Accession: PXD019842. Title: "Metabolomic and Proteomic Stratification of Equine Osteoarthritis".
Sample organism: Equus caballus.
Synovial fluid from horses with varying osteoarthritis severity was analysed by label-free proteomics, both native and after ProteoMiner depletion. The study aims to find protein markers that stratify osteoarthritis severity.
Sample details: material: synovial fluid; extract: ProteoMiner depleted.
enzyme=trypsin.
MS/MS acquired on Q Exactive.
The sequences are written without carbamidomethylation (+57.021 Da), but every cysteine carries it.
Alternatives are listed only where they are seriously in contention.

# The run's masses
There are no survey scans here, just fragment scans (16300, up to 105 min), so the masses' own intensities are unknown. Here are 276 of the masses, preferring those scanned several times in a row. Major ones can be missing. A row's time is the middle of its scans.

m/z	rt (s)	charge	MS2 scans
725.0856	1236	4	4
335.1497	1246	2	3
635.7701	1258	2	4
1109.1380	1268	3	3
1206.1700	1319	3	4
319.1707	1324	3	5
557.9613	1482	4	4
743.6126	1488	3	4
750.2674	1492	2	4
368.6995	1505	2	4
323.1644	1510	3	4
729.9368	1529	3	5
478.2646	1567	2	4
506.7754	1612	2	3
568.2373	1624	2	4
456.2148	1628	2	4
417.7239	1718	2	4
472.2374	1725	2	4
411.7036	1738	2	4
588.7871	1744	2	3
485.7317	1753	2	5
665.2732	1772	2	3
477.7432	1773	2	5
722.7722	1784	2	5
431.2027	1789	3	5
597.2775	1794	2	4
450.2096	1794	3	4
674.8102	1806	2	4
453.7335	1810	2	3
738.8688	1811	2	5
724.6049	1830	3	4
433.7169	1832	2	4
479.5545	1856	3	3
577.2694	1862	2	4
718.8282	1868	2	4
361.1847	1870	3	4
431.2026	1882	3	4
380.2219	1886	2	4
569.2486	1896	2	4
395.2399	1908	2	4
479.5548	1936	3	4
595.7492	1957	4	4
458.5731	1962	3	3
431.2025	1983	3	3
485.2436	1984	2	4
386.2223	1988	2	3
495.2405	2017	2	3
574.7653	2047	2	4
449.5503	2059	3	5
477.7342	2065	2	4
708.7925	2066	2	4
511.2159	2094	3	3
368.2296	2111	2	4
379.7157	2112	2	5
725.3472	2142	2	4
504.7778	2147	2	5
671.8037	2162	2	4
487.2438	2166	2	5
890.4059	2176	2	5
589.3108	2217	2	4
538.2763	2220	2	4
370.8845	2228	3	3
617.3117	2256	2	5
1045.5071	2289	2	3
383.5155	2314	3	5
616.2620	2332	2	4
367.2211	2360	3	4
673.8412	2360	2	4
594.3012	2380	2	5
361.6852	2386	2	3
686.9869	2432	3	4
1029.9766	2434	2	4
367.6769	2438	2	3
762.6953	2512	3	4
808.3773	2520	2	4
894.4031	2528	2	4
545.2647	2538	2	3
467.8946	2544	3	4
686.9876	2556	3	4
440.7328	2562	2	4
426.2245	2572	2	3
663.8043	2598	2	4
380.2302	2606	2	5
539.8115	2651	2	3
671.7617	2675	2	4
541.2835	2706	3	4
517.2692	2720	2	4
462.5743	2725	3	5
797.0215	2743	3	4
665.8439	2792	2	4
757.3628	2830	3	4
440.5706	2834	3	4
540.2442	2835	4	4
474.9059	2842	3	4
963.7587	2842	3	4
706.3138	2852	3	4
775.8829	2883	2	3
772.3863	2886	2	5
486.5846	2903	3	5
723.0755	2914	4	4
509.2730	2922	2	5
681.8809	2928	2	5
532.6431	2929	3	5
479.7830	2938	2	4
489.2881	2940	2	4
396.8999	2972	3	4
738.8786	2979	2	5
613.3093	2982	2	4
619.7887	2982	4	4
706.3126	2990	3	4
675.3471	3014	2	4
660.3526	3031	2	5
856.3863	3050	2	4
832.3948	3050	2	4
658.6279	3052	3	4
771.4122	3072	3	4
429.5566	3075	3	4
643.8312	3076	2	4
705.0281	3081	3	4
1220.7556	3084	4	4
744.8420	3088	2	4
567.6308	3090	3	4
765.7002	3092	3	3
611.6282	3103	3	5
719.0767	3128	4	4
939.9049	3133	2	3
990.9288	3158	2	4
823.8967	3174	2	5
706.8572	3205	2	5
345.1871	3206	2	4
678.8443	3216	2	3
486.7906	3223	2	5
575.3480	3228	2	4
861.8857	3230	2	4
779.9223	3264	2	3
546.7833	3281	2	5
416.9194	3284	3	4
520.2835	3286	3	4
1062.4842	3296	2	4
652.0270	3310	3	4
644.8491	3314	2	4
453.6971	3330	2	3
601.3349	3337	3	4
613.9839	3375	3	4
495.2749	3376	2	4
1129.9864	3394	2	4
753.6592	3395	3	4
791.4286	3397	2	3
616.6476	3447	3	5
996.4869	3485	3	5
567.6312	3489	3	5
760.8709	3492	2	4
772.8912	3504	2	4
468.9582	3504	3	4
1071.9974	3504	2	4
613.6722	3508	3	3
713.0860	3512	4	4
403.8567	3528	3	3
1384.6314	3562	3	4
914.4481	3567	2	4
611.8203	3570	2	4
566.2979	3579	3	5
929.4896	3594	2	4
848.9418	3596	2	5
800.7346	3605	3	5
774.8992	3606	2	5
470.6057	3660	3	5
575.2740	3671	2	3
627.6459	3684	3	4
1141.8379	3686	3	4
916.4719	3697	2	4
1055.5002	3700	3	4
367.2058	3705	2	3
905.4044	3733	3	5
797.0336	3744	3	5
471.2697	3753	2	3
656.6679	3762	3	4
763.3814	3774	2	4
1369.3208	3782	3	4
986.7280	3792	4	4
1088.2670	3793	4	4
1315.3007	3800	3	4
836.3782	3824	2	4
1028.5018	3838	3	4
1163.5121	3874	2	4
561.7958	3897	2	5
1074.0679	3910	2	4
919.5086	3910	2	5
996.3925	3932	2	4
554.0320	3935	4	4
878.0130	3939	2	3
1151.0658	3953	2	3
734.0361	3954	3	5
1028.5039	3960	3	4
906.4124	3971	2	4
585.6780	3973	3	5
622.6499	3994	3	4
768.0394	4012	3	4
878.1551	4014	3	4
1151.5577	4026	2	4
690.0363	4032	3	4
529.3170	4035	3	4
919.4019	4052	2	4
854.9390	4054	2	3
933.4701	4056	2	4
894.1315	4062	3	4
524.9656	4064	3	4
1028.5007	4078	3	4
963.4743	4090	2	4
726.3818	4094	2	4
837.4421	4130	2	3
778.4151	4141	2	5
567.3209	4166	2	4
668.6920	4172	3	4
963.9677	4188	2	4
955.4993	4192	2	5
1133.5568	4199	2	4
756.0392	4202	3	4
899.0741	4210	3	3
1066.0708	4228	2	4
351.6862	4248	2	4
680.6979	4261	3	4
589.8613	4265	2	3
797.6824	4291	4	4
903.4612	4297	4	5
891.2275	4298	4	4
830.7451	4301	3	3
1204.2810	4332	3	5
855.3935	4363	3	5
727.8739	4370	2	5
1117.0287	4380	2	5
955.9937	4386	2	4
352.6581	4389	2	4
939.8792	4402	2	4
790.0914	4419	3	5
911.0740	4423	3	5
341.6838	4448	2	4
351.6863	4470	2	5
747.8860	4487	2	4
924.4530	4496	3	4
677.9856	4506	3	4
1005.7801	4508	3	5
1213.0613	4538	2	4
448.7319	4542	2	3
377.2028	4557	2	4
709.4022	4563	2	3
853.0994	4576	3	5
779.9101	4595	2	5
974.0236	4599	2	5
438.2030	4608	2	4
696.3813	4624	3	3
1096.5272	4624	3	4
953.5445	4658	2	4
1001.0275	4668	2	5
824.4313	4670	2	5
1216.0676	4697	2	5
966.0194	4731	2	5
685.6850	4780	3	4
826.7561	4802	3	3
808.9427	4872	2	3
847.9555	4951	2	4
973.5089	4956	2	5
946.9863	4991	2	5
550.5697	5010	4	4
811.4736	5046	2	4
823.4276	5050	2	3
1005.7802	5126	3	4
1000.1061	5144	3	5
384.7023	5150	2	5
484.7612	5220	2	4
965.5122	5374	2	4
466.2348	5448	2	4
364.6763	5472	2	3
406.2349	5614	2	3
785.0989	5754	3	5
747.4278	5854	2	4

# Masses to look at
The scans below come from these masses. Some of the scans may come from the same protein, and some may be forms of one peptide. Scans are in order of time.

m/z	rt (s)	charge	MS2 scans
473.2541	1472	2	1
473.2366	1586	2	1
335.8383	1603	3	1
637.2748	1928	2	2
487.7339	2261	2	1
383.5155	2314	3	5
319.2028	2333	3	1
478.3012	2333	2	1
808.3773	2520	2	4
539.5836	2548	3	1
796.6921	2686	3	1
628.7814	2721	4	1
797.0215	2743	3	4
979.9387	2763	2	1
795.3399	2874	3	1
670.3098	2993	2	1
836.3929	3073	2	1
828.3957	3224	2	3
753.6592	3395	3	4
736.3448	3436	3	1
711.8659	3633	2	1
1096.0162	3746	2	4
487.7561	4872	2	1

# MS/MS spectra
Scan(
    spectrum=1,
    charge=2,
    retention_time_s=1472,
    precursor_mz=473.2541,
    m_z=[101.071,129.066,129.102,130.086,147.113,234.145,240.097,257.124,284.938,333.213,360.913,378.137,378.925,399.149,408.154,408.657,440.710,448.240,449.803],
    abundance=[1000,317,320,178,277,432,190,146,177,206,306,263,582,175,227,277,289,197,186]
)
Match: GAQQIDVSK
Match confidence: firm, 99%
Source protein: Plasminogen (PLG, A0A9L0SQ87)
Fragment ions:
- a2, 101.071
- b2, 129.066
- y1-H2O, 129.102
- y1-NH3, 130.086
- y1, 147.113
- y2, 234.145
- b3-NH3, 240.097
- b3, 257.124
- y3, 333.213
- y4, 448.240

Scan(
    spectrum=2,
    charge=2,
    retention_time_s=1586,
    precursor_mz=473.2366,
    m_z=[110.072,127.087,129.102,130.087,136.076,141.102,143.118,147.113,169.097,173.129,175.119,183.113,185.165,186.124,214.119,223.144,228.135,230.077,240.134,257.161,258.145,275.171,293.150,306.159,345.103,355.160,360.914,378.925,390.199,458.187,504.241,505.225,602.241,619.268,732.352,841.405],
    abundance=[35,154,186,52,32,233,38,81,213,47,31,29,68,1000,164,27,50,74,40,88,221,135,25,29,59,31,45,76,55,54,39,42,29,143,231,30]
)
Match: NVLNN(+0.98)DQK
Match confidence: fair, 80%
Runners-up: NVLN(+0.98)NDQK, speculative, 20%
Source protein: Thrombospondin-4 (THBS4, F7E0P3)
Fragment ions (top candidate):
- y1-H2O, 129.102
- y1-NH3, 130.087
- y1, 147.113
- a2, 186.124
- b2, 214.119
- internal LN, 228.135
- internal NN(+0.98), 230.077
- y2-H2O, 257.161
- y2-NH3, 258.145
- y2, 275.171
- internal NN(+0.98)D, 345.103
- y3, 390.199
- internal LNN(+0.98)D, 458.187
- y4, 505.225
- y5-NH3, 602.241
- y5, 619.268
- y6, 732.352

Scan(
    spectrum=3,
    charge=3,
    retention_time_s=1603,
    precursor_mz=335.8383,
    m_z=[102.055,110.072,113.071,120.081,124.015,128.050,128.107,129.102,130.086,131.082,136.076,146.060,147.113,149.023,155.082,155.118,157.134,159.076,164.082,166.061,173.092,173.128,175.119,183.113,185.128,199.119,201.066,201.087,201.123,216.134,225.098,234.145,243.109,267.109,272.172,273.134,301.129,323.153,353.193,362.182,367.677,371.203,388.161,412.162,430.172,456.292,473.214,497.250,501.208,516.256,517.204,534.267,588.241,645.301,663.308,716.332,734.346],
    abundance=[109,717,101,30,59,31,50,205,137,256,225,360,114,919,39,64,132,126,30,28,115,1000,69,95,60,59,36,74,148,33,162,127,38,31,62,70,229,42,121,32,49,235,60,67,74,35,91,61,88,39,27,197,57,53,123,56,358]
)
Match: KVDEDFPR
Match confidence: good, 90%
Source protein: Zinc finger CCHC domain-containing protein 7 (ZCCHC7, F7BVX6)
Fragment ions:
- imm E, 102.055
- imm F, 120.081
- y1, 175.119
- y2, 272.172
- y5-H2O++, 323.153
- b6++, 367.677
- y4-H2O, 516.256
- y4, 534.267
- y5-H2O, 645.301
- y5, 663.308
- b6-H2O, 716.332

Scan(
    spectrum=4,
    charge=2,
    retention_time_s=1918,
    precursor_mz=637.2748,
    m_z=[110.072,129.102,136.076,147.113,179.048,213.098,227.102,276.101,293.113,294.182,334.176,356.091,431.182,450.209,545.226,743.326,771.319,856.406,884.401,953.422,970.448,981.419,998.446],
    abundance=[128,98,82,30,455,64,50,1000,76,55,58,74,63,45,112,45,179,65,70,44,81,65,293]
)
Match: NCRNPELNPC
Match confidence: firm, 99%
Source protein: Thrombospondin-4 (THBS4, F7E0P3)
Fragment ions:
- y1, 179.048
- internal PE, 227.102
- y2, 276.101
- b3, 431.182
- b4, 545.226
- a6, 743.326
- b6, 771.319
- a7, 856.406
- b7, 884.401
- a8, 970.448
- b8-NH3, 981.419
- b8, 998.446

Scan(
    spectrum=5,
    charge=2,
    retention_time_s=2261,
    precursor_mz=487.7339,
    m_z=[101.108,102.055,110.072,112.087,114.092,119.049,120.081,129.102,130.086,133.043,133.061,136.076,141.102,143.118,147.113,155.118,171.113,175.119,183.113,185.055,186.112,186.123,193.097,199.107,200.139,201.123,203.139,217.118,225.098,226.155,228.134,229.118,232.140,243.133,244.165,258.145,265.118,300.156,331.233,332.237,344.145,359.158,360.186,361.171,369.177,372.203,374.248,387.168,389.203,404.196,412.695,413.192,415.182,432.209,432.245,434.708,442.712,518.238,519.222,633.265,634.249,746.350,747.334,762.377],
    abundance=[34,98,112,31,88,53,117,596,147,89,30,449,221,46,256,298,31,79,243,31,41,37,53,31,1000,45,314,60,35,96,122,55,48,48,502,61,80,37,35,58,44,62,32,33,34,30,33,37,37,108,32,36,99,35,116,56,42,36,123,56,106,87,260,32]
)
Match: NILDN(+0.98)CPK
Match confidence: firm, 98%
Source protein: Thrombospondin-4 (THBS4, F7E0P3)
Fragment ions:
- imm K, 101.108
- y1-H2O, 129.102
- y1-NH3, 130.086
- imm C(cam), 133.043
- y1, 147.113
- a2, 200.139
- y2-H2O, 226.155
- b2, 228.134
- y2, 244.165
- internal LDN(+0.98), 344.145
- y3-NH3, 387.168
- y3, 404.196
- y4, 519.222
- y5, 634.249
- y6, 747.334

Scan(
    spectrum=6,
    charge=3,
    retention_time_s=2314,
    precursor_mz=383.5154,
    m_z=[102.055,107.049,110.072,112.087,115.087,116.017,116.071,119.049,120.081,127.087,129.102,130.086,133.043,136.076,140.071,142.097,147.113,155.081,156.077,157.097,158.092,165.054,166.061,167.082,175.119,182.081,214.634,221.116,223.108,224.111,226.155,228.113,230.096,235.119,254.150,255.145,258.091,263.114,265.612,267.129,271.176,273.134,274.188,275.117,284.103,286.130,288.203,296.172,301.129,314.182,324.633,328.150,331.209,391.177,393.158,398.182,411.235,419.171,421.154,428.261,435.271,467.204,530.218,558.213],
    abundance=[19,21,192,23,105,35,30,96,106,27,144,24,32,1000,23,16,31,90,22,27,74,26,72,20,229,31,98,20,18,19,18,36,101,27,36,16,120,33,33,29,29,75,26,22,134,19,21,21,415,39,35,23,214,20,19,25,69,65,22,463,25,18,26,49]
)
Match: YHPCYPGVR
Match confidence: firm, 99%
Source protein: Thrombospondin-4 (THBS4, F7E0P3)
Fragment ions:
- imm H, 110.072
- imm R-NH3, 112.087
- internal PG-CO, 127.087
- internal GV-CO, 129.102
- imm C(cam), 133.043
- imm Y, 136.076
- internal PG, 155.081
- internal GV, 157.097
- y1-NH3, 158.092
- y1, 175.119
- y4++, 214.634
- internal PC-CO, 230.096
- internal HP, 235.119
- internal PGV, 254.150
- internal PC, 258.091
- a2, 273.134
- y2, 274.188
- b2, 301.129
- y3-NH3, 314.182
- y3, 331.209
- b3, 398.182
- y4-NH3, 411.235
- internal PCY, 421.154
- y4, 428.261
- a4, 530.218
- b4, 558.213

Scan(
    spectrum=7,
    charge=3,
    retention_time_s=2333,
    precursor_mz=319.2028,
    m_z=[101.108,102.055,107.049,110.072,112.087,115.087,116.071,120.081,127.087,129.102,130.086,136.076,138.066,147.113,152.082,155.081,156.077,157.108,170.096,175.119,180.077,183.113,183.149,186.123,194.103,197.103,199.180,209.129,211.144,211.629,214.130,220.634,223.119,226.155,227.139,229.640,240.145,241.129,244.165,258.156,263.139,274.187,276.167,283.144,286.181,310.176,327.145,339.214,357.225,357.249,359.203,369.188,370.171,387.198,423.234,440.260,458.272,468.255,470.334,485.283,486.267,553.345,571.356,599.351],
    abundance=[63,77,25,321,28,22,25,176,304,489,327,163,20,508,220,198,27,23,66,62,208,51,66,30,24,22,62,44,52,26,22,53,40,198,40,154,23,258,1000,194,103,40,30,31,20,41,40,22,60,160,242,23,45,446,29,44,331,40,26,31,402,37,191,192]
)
Match: TREVLLPK
Match confidence: firm, 99%
Source protein: Serpin family D member 1 (SERPIND1, F7BM31)
Fragment ions:
- imm K, 101.108
- imm E, 102.055
- imm R-NH3, 112.087
- y1-H2O, 129.102
- y1-NH3, 130.086
- y1, 147.113
- internal LP-CO, 183.149
- b3++, 194.103
- internal LP, 211.144
- y2-H2O, 226.155
- y2-NH3, 227.139
- b2-H2O, 240.145
- b2-NH3, 241.129
- y2, 244.165
- b2, 258.156
- y3, 357.249
- a3, 359.203
- b3-H2O, 369.188
- b3-NH3, 370.171
- b3, 387.198
- a4, 458.272
- b4-H2O, 468.255
- y4, 470.334
- b4, 486.267
- a5, 571.356
- b5, 599.351

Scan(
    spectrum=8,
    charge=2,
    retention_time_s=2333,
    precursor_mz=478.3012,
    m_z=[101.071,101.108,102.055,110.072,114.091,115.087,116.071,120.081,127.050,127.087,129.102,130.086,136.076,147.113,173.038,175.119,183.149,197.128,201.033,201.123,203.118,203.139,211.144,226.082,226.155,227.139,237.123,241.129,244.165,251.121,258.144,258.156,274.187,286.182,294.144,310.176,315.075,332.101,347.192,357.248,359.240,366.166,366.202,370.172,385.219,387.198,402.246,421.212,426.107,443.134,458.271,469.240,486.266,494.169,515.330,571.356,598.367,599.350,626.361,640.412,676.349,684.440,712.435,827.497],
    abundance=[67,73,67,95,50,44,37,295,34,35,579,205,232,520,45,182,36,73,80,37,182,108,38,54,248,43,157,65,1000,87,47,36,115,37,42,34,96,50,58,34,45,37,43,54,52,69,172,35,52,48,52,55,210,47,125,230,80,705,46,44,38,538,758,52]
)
The same neutral mass as scan 7, in a different charge state and at about the same time. The peaks in common include scan 7's b2, b3, b4, b5, y1, y2 and y3.
Match: TREVLLPK
Match confidence: firm, 99%
Source protein: Serpin family D member 1 (SERPIND1, F7BM31)
Fragment ions:
- imm K, 101.108
- imm E, 102.055
- y1-H2O, 129.102
- y1-NH3, 130.086
- y1, 147.113
- internal LP-CO, 183.149
- internal LP, 211.144
- y2-H2O, 226.155
- y2-NH3, 227.139
- b2-NH3, 241.129
- y2, 244.165
- b2, 258.156
- y3, 357.248
- b3-NH3, 370.172
- internal REV, 385.219
- b3, 387.198
- a4, 458.271
- b4-NH3, 469.240
- b4, 486.266
- a5, 571.356
- b5, 599.350
- a6, 684.440
- b6, 712.435

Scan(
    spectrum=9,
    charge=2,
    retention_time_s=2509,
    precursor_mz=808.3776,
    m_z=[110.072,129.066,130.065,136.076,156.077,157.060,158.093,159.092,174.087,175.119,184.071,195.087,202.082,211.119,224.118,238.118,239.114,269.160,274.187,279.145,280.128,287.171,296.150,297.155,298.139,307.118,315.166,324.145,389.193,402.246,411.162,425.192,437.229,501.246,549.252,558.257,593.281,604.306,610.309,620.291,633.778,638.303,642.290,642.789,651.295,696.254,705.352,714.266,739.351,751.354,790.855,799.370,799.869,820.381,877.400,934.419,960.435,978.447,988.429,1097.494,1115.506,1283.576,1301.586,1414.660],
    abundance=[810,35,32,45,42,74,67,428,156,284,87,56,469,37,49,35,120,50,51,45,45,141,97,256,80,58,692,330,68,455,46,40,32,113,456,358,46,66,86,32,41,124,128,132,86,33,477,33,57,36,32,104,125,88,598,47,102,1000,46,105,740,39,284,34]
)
Match: NSLWHTGDTSDQVR
Match confidence: firm, 99%
Source protein: Thrombospondin-4 (THBS4, F7E0P3)
Fragment ions:
- imm H, 110.072
- y1-NH3, 158.093
- imm W, 159.092
- a2, 174.087
- y1, 175.119
- b2-H2O, 184.071
- b2, 202.082
- internal HT-CO, 211.119
- internal HT, 239.114
- y2, 274.187
- a3, 287.171
- internal WH-CO, 296.150
- b3-H2O, 297.155
- b3-NH3, 298.139
- b3, 315.166
- internal WH, 324.145
- y3, 402.246
- internal HTGD, 411.162
- internal WHT, 425.192
- internal LWH, 437.229
- b4, 501.246
- y10-H2O++, 549.252
- y10++, 558.257
- y5, 604.306
- a5, 610.309
- b5-H2O, 620.291
- b5, 638.303
- y11-H2O++, 642.290
- y11-NH3++, 642.789
- y11++, 651.295
- y6, 705.352
- b6, 739.351
- y13++, 751.354
- parent-H2O++, 799.370
- parent-NH3++, 799.869
- y7, 820.381
- y8, 877.400
- y9-H2O, 960.435
- y9, 978.447
- y10-H2O, 1097.494
- y10, 1115.506
- y11-H2O, 1283.576
- y11, 1301.586
- y12, 1414.660

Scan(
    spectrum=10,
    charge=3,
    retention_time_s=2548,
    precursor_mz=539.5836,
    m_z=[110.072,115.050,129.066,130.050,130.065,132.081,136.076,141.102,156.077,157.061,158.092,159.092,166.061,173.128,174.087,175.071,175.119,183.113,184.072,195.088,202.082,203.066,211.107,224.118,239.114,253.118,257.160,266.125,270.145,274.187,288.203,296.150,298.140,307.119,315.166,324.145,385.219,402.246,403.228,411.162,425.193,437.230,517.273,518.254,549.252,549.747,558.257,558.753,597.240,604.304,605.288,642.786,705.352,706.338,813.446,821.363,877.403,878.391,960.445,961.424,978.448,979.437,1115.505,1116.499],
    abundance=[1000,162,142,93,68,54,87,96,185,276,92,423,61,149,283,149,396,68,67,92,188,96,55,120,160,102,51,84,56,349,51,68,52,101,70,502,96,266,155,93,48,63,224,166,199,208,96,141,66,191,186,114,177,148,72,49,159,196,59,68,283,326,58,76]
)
Against scan 9, this peptide measures about 0.99 Da heavier. The peaks in common include that scan's b2, b3, y1 and y2. Moved by the same mass: scan 9's y3 to 403.228, y5 to 605.288, y6 to 706.338, y7 to 821.363, y8 to 878.391.
Match: NSLWHTGDTSDQ(+0.98)VR
Match confidence: tentative, 60%
Runners-up: NSLWHTGDTSDQVR picked at isotope +1, speculative, 20%; N(+0.98)SLWHTGDTSDQVR, speculative, 5%
Source protein: Thrombospondin-4 (THBS4, F7E0P3), if the peptide is right
Fragment ions (top candidate):
- imm H, 110.072
- y1-NH3, 158.092
- imm W, 159.092
- a2, 174.087
- internal SD-CO, 175.071
- y1, 175.119
- b2-H2O, 184.072
- b2, 202.082
- internal SD, 203.066
- internal HT, 239.114
- y2-NH3, 257.160
- y2, 274.187
- internal WH-CO, 296.150
- b3-NH3, 298.140
- b3, 315.166
- internal WH, 324.145
- y3-H2O, 385.219
- y3, 403.228
- internal HTGD, 411.162
- internal WHT, 425.193
- internal LWH, 437.230
- y4, 518.254
- y10-H2O++, 549.747
- y10++, 558.753
- y5, 605.288
- y11-H2O++, 642.786
- y6, 706.338
- y7, 821.363
- y8, 878.391
- y9-H2O, 961.424
- y9, 979.437
- y10, 1116.499

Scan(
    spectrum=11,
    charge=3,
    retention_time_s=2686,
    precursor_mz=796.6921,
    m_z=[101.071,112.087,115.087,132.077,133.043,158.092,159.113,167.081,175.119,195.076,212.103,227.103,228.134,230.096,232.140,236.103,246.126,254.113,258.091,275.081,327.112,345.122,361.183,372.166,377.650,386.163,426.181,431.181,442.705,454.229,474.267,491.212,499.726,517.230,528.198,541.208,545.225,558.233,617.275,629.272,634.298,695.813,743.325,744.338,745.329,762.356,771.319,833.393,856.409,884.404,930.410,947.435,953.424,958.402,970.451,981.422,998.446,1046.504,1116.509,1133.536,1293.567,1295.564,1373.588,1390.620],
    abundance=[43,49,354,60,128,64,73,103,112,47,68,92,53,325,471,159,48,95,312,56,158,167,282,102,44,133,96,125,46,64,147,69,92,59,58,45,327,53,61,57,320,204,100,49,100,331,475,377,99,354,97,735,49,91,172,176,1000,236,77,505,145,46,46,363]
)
Against scan 4, the neutral mass is about 1114.52 Da heavier. Shared peaks include that scan's b3, b4, b6, b7 and b8. Moved by the same mass: scan 4's y1 to 1293.567 (y11 here), y2 to 1390.620 (y12 here).
Match: NCRNPELNPCSVNAQCIEGR
Match confidence: firm, 99%
Source protein: Thrombospondin-4 (THBS4, F7E0P3)
Fragment ions:
- imm Q, 101.071
- imm R-NH3, 112.087
- imm C(cam), 133.043
- y1-NH3, 158.092
- y1, 175.119
- internal NP, 212.103
- internal PE, 227.103
- internal LN, 228.134
- internal PC-CO, 230.096
- y2, 232.140
- internal PC, 258.091
- b2, 275.081
- internal PCS-H2O, 327.112
- internal PCS, 345.122
- y3, 361.183
- b6-NH3++, 377.650
- b6++, 386.163
- b3, 431.181
- b7++, 442.705
- internal NPEL, 454.229
- y4, 474.267
- b8-NH3++, 491.212
- b8++, 499.726
- a4, 517.230
- b4-NH3, 528.198
- b4, 545.225
- internal PCSVN, 558.233
- y5-NH3, 617.275
- internal PCSVNA, 629.272
- y5, 634.298
- y12++, 695.813
- a6, 743.325
- y6-NH3, 745.329
- y6, 762.356
- b6, 771.319
- y7, 833.393
- a7, 856.409
- b7, 884.404
- y8-NH3, 930.410
- y8, 947.435
- a8, 970.451
- b8-NH3, 981.422
- b8, 998.446
- y9, 1046.504
- y10-NH3, 1116.509
- y10, 1133.536
- y11, 1293.567
- y12-NH3, 1373.588
- y12, 1390.620

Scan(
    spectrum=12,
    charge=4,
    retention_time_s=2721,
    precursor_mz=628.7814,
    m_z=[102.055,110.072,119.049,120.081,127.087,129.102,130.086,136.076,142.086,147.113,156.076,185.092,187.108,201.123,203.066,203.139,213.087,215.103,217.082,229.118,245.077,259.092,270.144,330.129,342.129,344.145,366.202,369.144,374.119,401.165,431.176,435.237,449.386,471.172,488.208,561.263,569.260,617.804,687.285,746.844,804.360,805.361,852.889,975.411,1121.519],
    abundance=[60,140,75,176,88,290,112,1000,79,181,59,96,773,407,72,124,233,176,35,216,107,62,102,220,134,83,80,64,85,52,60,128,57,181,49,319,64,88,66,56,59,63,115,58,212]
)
Match: DVDIDSYPDEELPCSARN(+0.98)CKK
Match confidence: good, 85%
Source protein: Thrombospondin-4 (THBS4, F7E0P3)
Fragment ions:
- imm E, 102.055
- y1-H2O, 129.102
- y1-NH3, 130.086
- imm Y, 136.076
- y1, 147.113
- internal PD-CO, 185.092
- a2, 187.108
- internal DI-CO, 201.123
- internal DS, 203.066
- internal PD, 213.087
- b2, 215.103
- internal DE-CO, 217.082
- internal DI, 229.118
- internal DE, 245.077
- internal EE, 259.092
- b3, 330.129
- internal PDE, 342.129
- internal DID, 344.145
- internal DEE, 374.119
- internal DIDS, 431.176
- y3, 435.237
- internal PDEE, 471.172
- y9++, 561.263
- y10++, 617.804
- internal PCSARN(+0.98), 687.285
- y12++, 746.844
- y13++, 804.360
- y14++, 852.889
- y9, 1121.519

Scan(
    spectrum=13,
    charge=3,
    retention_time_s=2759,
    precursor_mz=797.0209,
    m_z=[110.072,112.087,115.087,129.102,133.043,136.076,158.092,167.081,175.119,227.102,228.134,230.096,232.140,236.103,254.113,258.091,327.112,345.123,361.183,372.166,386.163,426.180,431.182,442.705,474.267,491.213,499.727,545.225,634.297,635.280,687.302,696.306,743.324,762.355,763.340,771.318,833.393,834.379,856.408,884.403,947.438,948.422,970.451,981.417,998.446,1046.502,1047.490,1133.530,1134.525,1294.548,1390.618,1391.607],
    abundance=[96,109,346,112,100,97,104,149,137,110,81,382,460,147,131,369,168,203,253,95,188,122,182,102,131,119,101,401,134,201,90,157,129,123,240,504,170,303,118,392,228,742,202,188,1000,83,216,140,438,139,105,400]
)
Against scan 11, the neutral mass is about 0.99 Da heavier. Recurring here: scan 11's b8++, y1, y2, y3, y4, y5, y6 and y7. Shifted by that mass: that scan's y8 to 948.422, y9 to 1047.490, y10 to 1134.525, y11 to 1294.548, y12 to 1391.607.
Match: NCRNPELNPCSVN(+0.98)AQCIEGR
Match confidence: fair, 70%
Runners-up: NCRNPELNPCSVNAQ(+0.98)CIEGR, speculative, 30%
Source protein: Thrombospondin-4 (THBS4, F7E0P3)
Fragment ions (top candidate):
- imm R-NH3, 112.087
- imm C(cam), 133.043
- y1-NH3, 158.092
- y1, 175.119
- internal PE, 227.102
- internal LN, 228.134
- internal PC-CO, 230.096
- y2, 232.140
- internal PC, 258.091
- internal PCS-H2O, 327.112
- internal PCS, 345.123
- y3, 361.183
- b6++, 386.163
- b3, 431.182
- b7++, 442.705
- y4, 474.267
- b8-NH3++, 491.213
- b8++, 499.727
- b4, 545.225
- y5, 634.297
- y12-H2O++, 687.302
- y12++, 696.306
- a6, 743.324
- y6, 762.355
- b6, 771.318
- y7, 833.393
- a7, 856.408
- b7, 884.403
- y8, 948.422
- a8, 970.451
- b8-NH3, 981.417
- b8, 998.446
- y9, 1047.490
- y10, 1134.525
- y11, 1294.548
- y12, 1391.607

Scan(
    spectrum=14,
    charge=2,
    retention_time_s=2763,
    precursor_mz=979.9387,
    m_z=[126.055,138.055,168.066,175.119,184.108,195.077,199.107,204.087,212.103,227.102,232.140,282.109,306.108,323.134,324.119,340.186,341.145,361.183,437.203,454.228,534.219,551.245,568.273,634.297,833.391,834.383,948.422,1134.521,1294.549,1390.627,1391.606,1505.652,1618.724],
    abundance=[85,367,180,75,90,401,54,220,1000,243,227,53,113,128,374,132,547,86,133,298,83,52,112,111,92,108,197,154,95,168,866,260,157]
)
Relative to scan 11, this peptide measures about 429.19 Da lighter. Shared peaks include that scan's y1, y2, y3, y5 and y7.
Match: NPELNPCSVN(+0.98)AQCIEGR
Match confidence: fair, 80%
Runners-up: NPELNPCSVNAQ(+0.98)CIEGR, speculative, 20%
Source protein: Thrombospondin-4 (THBS4, F7E0P3)
Fragment ions (top candidate):
- y1, 175.119
- a2, 184.108
- b2-NH3, 195.077
- internal PE-CO, 199.107
- b2, 212.103
- internal PE, 227.102
- y2, 232.140
- b3-H2O, 323.134
- b3-NH3, 324.119
- internal PEL, 340.186
- b3, 341.145
- y3, 361.183
- b4-NH3, 437.203
- b4, 454.228
- b5-NH3, 551.245
- b5, 568.273
- y5, 634.297
- y7, 833.391
- y8, 948.422
- y10, 1134.521
- y11, 1294.549
- y12, 1391.606
- y13, 1505.652
- y14, 1618.724

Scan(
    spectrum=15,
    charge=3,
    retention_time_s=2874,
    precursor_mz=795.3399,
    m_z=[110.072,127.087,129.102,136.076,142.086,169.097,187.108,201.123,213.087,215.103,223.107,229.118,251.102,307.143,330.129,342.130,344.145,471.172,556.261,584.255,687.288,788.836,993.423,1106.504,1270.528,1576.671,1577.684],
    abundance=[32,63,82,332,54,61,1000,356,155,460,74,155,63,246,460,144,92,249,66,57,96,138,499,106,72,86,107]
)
Against scan 12, the neutral mass is about 128.10 Da lighter. Recurring here: that scan's b2 and b3. Moved by the same mass, divided by the ion's charge: scan 12's y3 to 307.143 (y2 here), y9 to 993.423 (y8 here), y14++ to 788.836 (y13++ here).
Match: DVDIDSYPDEELPCSARN(+0.98)CK
Match confidence: good, 90%
Source protein: Thrombospondin-4 (THBS4, F7E0P3)
Fragment ions:
- y1-H2O, 129.102
- imm Y, 136.076
- a2, 187.108
- internal DI-CO, 201.123
- internal PD, 213.087
- b2, 215.103
- internal SY-CO, 223.107
- internal DI, 229.118
- internal SY, 251.102
- y2, 307.143
- b3, 330.129
- internal PDE, 342.130
- internal DID, 344.145
- internal PDEE, 471.172
- internal PDEEL, 584.255
- internal PCSARN(+0.98), 687.288
- y13++, 788.836
- y8, 993.423
- y9, 1106.504
- y13, 1576.671
- y13 13C, 1577.684

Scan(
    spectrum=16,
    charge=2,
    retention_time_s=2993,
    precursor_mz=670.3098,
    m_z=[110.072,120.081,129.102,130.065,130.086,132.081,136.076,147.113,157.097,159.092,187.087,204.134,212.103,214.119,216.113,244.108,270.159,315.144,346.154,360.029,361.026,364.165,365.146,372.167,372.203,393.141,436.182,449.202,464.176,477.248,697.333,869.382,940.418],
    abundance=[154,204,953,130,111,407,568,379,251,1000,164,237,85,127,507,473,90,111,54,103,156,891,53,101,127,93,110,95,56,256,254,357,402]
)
Match: GVGWAGDGYICGK
Match confidence: firm, 99%
Source protein: Thrombospondin-4 (THBS4, F7E0P3)
Fragment ions:
- a2, 129.102
- y1-NH3, 130.086
- imm Y, 136.076
- y1, 147.113
- b2, 157.097
- imm W, 159.092
- y2, 204.134
- b3, 214.119
- internal GW-CO, 216.113
- internal GW, 244.108
- internal GWA, 315.144
- y3-H2O, 346.154
- y3, 364.165
- internal GWAG, 372.167
- internal GDGY, 393.141
- internal DGYI, 449.202
- y4, 477.248
- y6, 697.333
- y8, 869.382
- y9, 940.418

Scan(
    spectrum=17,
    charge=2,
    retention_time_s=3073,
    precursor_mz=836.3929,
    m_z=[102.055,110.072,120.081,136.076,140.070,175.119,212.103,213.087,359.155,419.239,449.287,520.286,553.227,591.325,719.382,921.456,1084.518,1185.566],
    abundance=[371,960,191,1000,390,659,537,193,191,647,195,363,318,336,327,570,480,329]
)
Match: QTEQTYW(+15.99)QATPFR
Match confidence: good, 90%
Source protein: Thrombospondin-4 (THBS4, F7E0P3)
Fragment ions:
- imm E, 102.055
- imm F, 120.081
- imm Y, 136.076
- y1, 175.119
- b2-H2O, 212.103
- b2-NH3, 213.087
- b3, 359.155
- y3, 419.239
- y4, 520.286
- y5, 591.325
- y6, 719.382
- y7, 921.456
- y8, 1084.518
- y9, 1185.566

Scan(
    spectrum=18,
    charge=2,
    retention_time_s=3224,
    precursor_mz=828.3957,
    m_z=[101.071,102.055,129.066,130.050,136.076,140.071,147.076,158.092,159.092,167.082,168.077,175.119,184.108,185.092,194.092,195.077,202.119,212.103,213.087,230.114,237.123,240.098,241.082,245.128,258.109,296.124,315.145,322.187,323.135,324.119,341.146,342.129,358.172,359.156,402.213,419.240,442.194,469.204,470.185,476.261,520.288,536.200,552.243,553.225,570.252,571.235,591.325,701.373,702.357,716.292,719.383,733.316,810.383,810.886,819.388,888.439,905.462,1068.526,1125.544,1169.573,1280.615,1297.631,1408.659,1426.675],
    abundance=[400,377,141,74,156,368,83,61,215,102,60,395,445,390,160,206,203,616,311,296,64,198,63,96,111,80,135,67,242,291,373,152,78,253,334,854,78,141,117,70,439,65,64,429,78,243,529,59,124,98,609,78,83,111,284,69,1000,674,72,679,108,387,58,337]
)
Compared with scan 17, this peptide measures about 15.99 Da lighter. The peaks in common include that scan's b3, y1, y3, y4, y5 and y6. Shifted by that mass: scan 17's y7 to 905.462, y8 to 1068.526, y9 to 1169.573.
Match: QTEQTYWQATPFR
Match confidence: firm, 99%
Source protein: Thrombospondin-4 (THBS4, F7E0P3)
Fragment ions:
- a1, 101.071
- imm E, 102.055
- imm Y, 136.076
- y1-NH3, 158.092
- imm W, 159.092
- y1, 175.119
- a2, 202.119
- b2-H2O, 212.103
- b2-NH3, 213.087
- b2, 230.114
- internal EQ-H2O, 240.098
- internal PF, 245.128
- internal EQ, 258.109
- internal WQ, 315.145
- y2, 322.187
- b3-H2O, 341.146
- b3-NH3, 342.129
- b3, 359.156
- y3-NH3, 402.213
- y3, 419.240
- b4-H2O, 469.204
- b4-NH3, 470.185
- y4, 520.288
- b5-H2O, 570.252
- b5-NH3, 571.235
- y5, 591.325
- y6-H2O, 701.373
- y6-NH3, 702.357
- y6, 719.383
- b6-H2O, 733.316
- parent-H2O++, 819.388
- y7-NH3, 888.439
- y7, 905.462
- y8, 1068.526
- y9, 1169.573
- y10-NH3, 1280.615
- y10, 1297.631
- y11-H2O, 1408.659
- y11, 1426.675

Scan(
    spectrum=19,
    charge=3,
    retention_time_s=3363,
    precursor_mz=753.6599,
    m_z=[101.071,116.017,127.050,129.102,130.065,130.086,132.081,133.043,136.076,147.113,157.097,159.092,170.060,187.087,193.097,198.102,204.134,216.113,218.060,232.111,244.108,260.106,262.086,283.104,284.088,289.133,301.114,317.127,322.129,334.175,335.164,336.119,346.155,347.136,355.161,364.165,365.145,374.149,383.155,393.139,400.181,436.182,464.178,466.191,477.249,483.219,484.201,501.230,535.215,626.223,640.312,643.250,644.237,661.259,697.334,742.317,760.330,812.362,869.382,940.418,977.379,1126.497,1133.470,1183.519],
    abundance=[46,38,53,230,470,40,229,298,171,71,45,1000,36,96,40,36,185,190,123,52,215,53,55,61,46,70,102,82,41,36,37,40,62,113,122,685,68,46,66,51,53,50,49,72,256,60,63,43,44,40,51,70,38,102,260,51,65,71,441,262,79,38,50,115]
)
Compared with scan 16, this peptide measures about 919.35 Da heavier. Shared peaks include scan 16's y1, y2, y3, y4, y6, y8 and y9. Shifted by that mass: that scan's b3 to 1133.470 (b11 here).
Match: QGDVTCVCGVGWAGDGYICGK
Match confidence: firm, 99%
Source protein: Thrombospondin-4 (THBS4, F7E0P3)
Fragment ions:
- a1, 101.071
- y1-H2O, 129.102
- y1-NH3, 130.086
- imm C(cam), 133.043
- imm Y, 136.076
- y1, 147.113
- internal GV, 157.097
- imm W, 159.092
- y2, 204.134
- internal GW-CO, 216.113
- internal CG, 218.060
- internal CV-CO, 232.111
- internal GW, 244.108
- internal CV, 260.106
- internal TC, 262.086
- b3-H2O, 283.104
- b3-NH3, 284.088
- b3, 301.114
- internal VCG, 317.127
- internal GYI, 334.175
- internal DGY, 336.119
- y3-H2O, 346.155
- y3-NH3, 347.136
- y3, 364.165
- internal CGVG, 374.149
- b4-NH3, 383.155
- internal GDGY, 393.139
- b4, 400.181
- y4, 477.249
- b5-H2O, 483.219
- b5-NH3, 484.201
- b5, 501.230
- y5, 640.312
- b6-H2O, 643.250
- b6-NH3, 644.237
- b6, 661.259
- y6, 697.334
- b7-H2O, 742.317
- b7, 760.330
- y7, 812.362
- y8, 869.382
- y9, 940.418
- b9, 977.379
- y10, 1126.497
- b11, 1133.470
- y11, 1183.519

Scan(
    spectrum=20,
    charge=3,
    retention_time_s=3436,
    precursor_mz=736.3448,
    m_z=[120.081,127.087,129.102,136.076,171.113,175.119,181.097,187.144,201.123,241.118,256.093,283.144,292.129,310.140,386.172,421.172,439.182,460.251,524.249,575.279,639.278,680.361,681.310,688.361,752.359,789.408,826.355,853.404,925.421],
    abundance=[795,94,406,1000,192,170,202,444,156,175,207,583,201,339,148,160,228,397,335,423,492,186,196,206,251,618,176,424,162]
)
Match: FYEGSELVADSGVTIDTTM(+15.99)R
Match confidence: good, 90%
Source protein: Thrombospondin-4 (THBS4, F7E0P3)
Fragment ions:
- imm F, 120.081
- imm Y, 136.076
- internal VA, 171.113
- y1, 175.119
- internal VT, 201.123
- a2, 283.144
- y4-CH4SO, 460.251
- y4, 524.249
- y5-CH4SO, 575.279
- y5, 639.278
- y6-CH4SO, 688.361
- y6, 752.359
- y7-CH4SO, 789.408
- b7, 826.355
- y7, 853.404
- b8, 925.421

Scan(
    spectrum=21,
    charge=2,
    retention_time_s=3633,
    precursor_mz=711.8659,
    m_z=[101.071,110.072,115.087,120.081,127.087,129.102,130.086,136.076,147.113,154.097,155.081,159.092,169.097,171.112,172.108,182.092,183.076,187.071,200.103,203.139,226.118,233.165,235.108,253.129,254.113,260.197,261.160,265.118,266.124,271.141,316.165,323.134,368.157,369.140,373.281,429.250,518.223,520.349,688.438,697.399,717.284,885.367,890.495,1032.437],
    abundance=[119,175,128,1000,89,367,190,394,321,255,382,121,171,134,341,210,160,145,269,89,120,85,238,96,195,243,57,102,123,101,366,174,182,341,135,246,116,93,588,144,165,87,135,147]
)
Match: QAADFSDPAFILK
Match confidence: firm, 99%
Source protein: Serpin family D member 1 (SERPIND1, F7BM31)
Fragment ions:
- a1, 101.071
- imm F, 120.081
- y1-H2O, 129.102
- y1-NH3, 130.086
- y1, 147.113
- internal PA, 169.097
- a2, 172.108
- b2-H2O, 182.092
- b2-NH3, 183.076
- internal AD, 187.071
- b2, 200.103
- internal FI-CO, 233.165
- internal FS, 235.108
- b3-H2O, 253.129
- b3-NH3, 254.113
- y2, 260.197
- internal FI, 261.160
- b3, 271.141
- internal PAF, 316.165
- b4-H2O, 368.157
- b4-NH3, 369.140
- y3, 373.281
- internal PAFI, 429.250
- y4, 520.349
- y6, 688.438
- b7-H2O, 717.284
- b9-H2O, 885.367
- y8, 890.495
- b10-H2O, 1032.437

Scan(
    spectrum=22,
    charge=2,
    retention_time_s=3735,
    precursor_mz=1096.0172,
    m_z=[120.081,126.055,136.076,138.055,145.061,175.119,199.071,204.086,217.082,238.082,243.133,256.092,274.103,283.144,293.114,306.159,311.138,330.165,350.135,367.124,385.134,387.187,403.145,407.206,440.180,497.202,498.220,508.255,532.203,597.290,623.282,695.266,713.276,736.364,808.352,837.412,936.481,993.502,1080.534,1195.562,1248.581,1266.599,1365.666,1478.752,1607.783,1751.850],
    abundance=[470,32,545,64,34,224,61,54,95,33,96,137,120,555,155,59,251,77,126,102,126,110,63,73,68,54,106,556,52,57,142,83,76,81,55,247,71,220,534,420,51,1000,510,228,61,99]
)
Against scan 20, this peptide measures about 15.99 Da lighter. The peaks in common include scan 20's y1. Shifted by that mass: that scan's y4 to 508.255, y5 to 623.282, y6 to 736.364, y7 to 837.412.
Match: FYEGSELVADSGVTIDTTMR
Match confidence: firm, 99%
Source protein: Thrombospondin-4 (THBS4, F7E0P3)
Fragment ions:
- imm F, 120.081
- imm Y, 136.076
- internal GS, 145.061
- y1, 175.119
- internal SE-H2O, 199.071
- internal SE, 217.082
- internal EL, 243.133
- internal EGS-H2O, 256.092
- internal EGS, 274.103
- a2, 283.144
- internal YE, 293.114
- y2, 306.159
- b2, 311.138
- internal SEL, 330.165
- internal YEG, 350.135
- internal GSEL, 387.187
- internal EGSE, 403.145
- y3, 407.206
- b3, 440.180
- b4, 497.202
- y4, 508.255
- y5, 623.282
- b6-H2O, 695.266
- b6, 713.276
- y6, 736.364
- b7-H2O, 808.352
- y7, 837.412
- y8, 936.481
- y9, 993.502
- y10, 1080.534
- y11, 1195.562
- y12-H2O, 1248.581
- y12, 1266.599
- y13, 1365.666
- y14, 1478.752
- y15, 1607.783
- y17, 1751.850

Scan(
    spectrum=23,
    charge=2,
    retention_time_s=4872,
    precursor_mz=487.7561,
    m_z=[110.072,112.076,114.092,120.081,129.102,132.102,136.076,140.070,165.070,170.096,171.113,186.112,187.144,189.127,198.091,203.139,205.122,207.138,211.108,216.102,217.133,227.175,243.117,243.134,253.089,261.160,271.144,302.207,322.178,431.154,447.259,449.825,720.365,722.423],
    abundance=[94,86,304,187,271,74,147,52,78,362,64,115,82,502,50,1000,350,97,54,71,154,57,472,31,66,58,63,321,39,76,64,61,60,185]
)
Match: LLSDEDVAL
Match confidence: firm, 98%
Source protein: Neutrophil cytosol factor 4 (NCF4, A0A3Q2HP23)
Fragment ions:
- y1-H2O, 114.092
- y1, 132.102
- y2, 203.139
- b2, 227.175
- y3, 302.207

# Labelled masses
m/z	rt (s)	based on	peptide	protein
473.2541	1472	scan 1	GAQQIDVSK	PLG
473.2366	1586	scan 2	NVLNN(+0.98)DQK (site uncertain)	THBS4
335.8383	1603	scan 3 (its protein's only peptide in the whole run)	KVDEDFPR	ZCCHC7 (rests on one peptide)
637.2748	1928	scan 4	NCRNPELNPC	THBS4
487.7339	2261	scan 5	NILDN(+0.98)CPK	THBS4
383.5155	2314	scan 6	YHPCYPGVR	THBS4
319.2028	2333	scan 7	TREVLLPK	SERPIND1
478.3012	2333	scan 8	TREVLLPK	SERPIND1
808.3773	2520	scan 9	NSLWHTGDTSDQVR	THBS4
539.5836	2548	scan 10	NSLWHTGDTSDQ(+0.98)VR (uncertain)	THBS4, if the peptide is right
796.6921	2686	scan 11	NCRNPELNPCSVNAQCIEGR	THBS4
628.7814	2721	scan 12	DVDIDSYPDEELPCSARN(+0.98)CKK	THBS4
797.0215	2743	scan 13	NCRNPELNPCSVN(+0.98)AQCIEGR (site uncertain)	THBS4
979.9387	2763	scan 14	NPELNPCSVN(+0.98)AQCIEGR (site uncertain)	THBS4
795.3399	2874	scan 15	DVDIDSYPDEELPCSARN(+0.98)CK	THBS4
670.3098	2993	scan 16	GVGWAGDGYICGK	THBS4
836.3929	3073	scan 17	QTEQTYW(+15.99)QATPFR	THBS4
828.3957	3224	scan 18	QTEQTYWQATPFR	THBS4
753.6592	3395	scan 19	QGDVTCVCGVGWAGDGYICGK	THBS4
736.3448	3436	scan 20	FYEGSELVADSGVTIDTTM(+15.99)R	THBS4
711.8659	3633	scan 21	QAADFSDPAFILK	SERPIND1
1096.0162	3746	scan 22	FYEGSELVADSGVTIDTTMR	THBS4
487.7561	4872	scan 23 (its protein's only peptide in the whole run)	LLSDEDVAL	NCF4 (rests on one peptide)

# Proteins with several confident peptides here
- Scans 2, 4, 5, 6, 9, 11, 12, 13, 14, 15, 16, 17, 18, 19, 20 and 22: 13 peptides of Thrombospondin-4 (THBS4, F7E0P3). These scans cover residues 332-340, 423-484, 548-555, 577-584, 815-827, 851-864 and 898-917 of its 961 residues. Scan 10 may belong here too.
- Scans 7, 8 and 21: 2 peptides of Serpin family D member 1 (SERPIND1, F7BM31). These scans cover residues 246-258 and 386-393 of its 496 residues.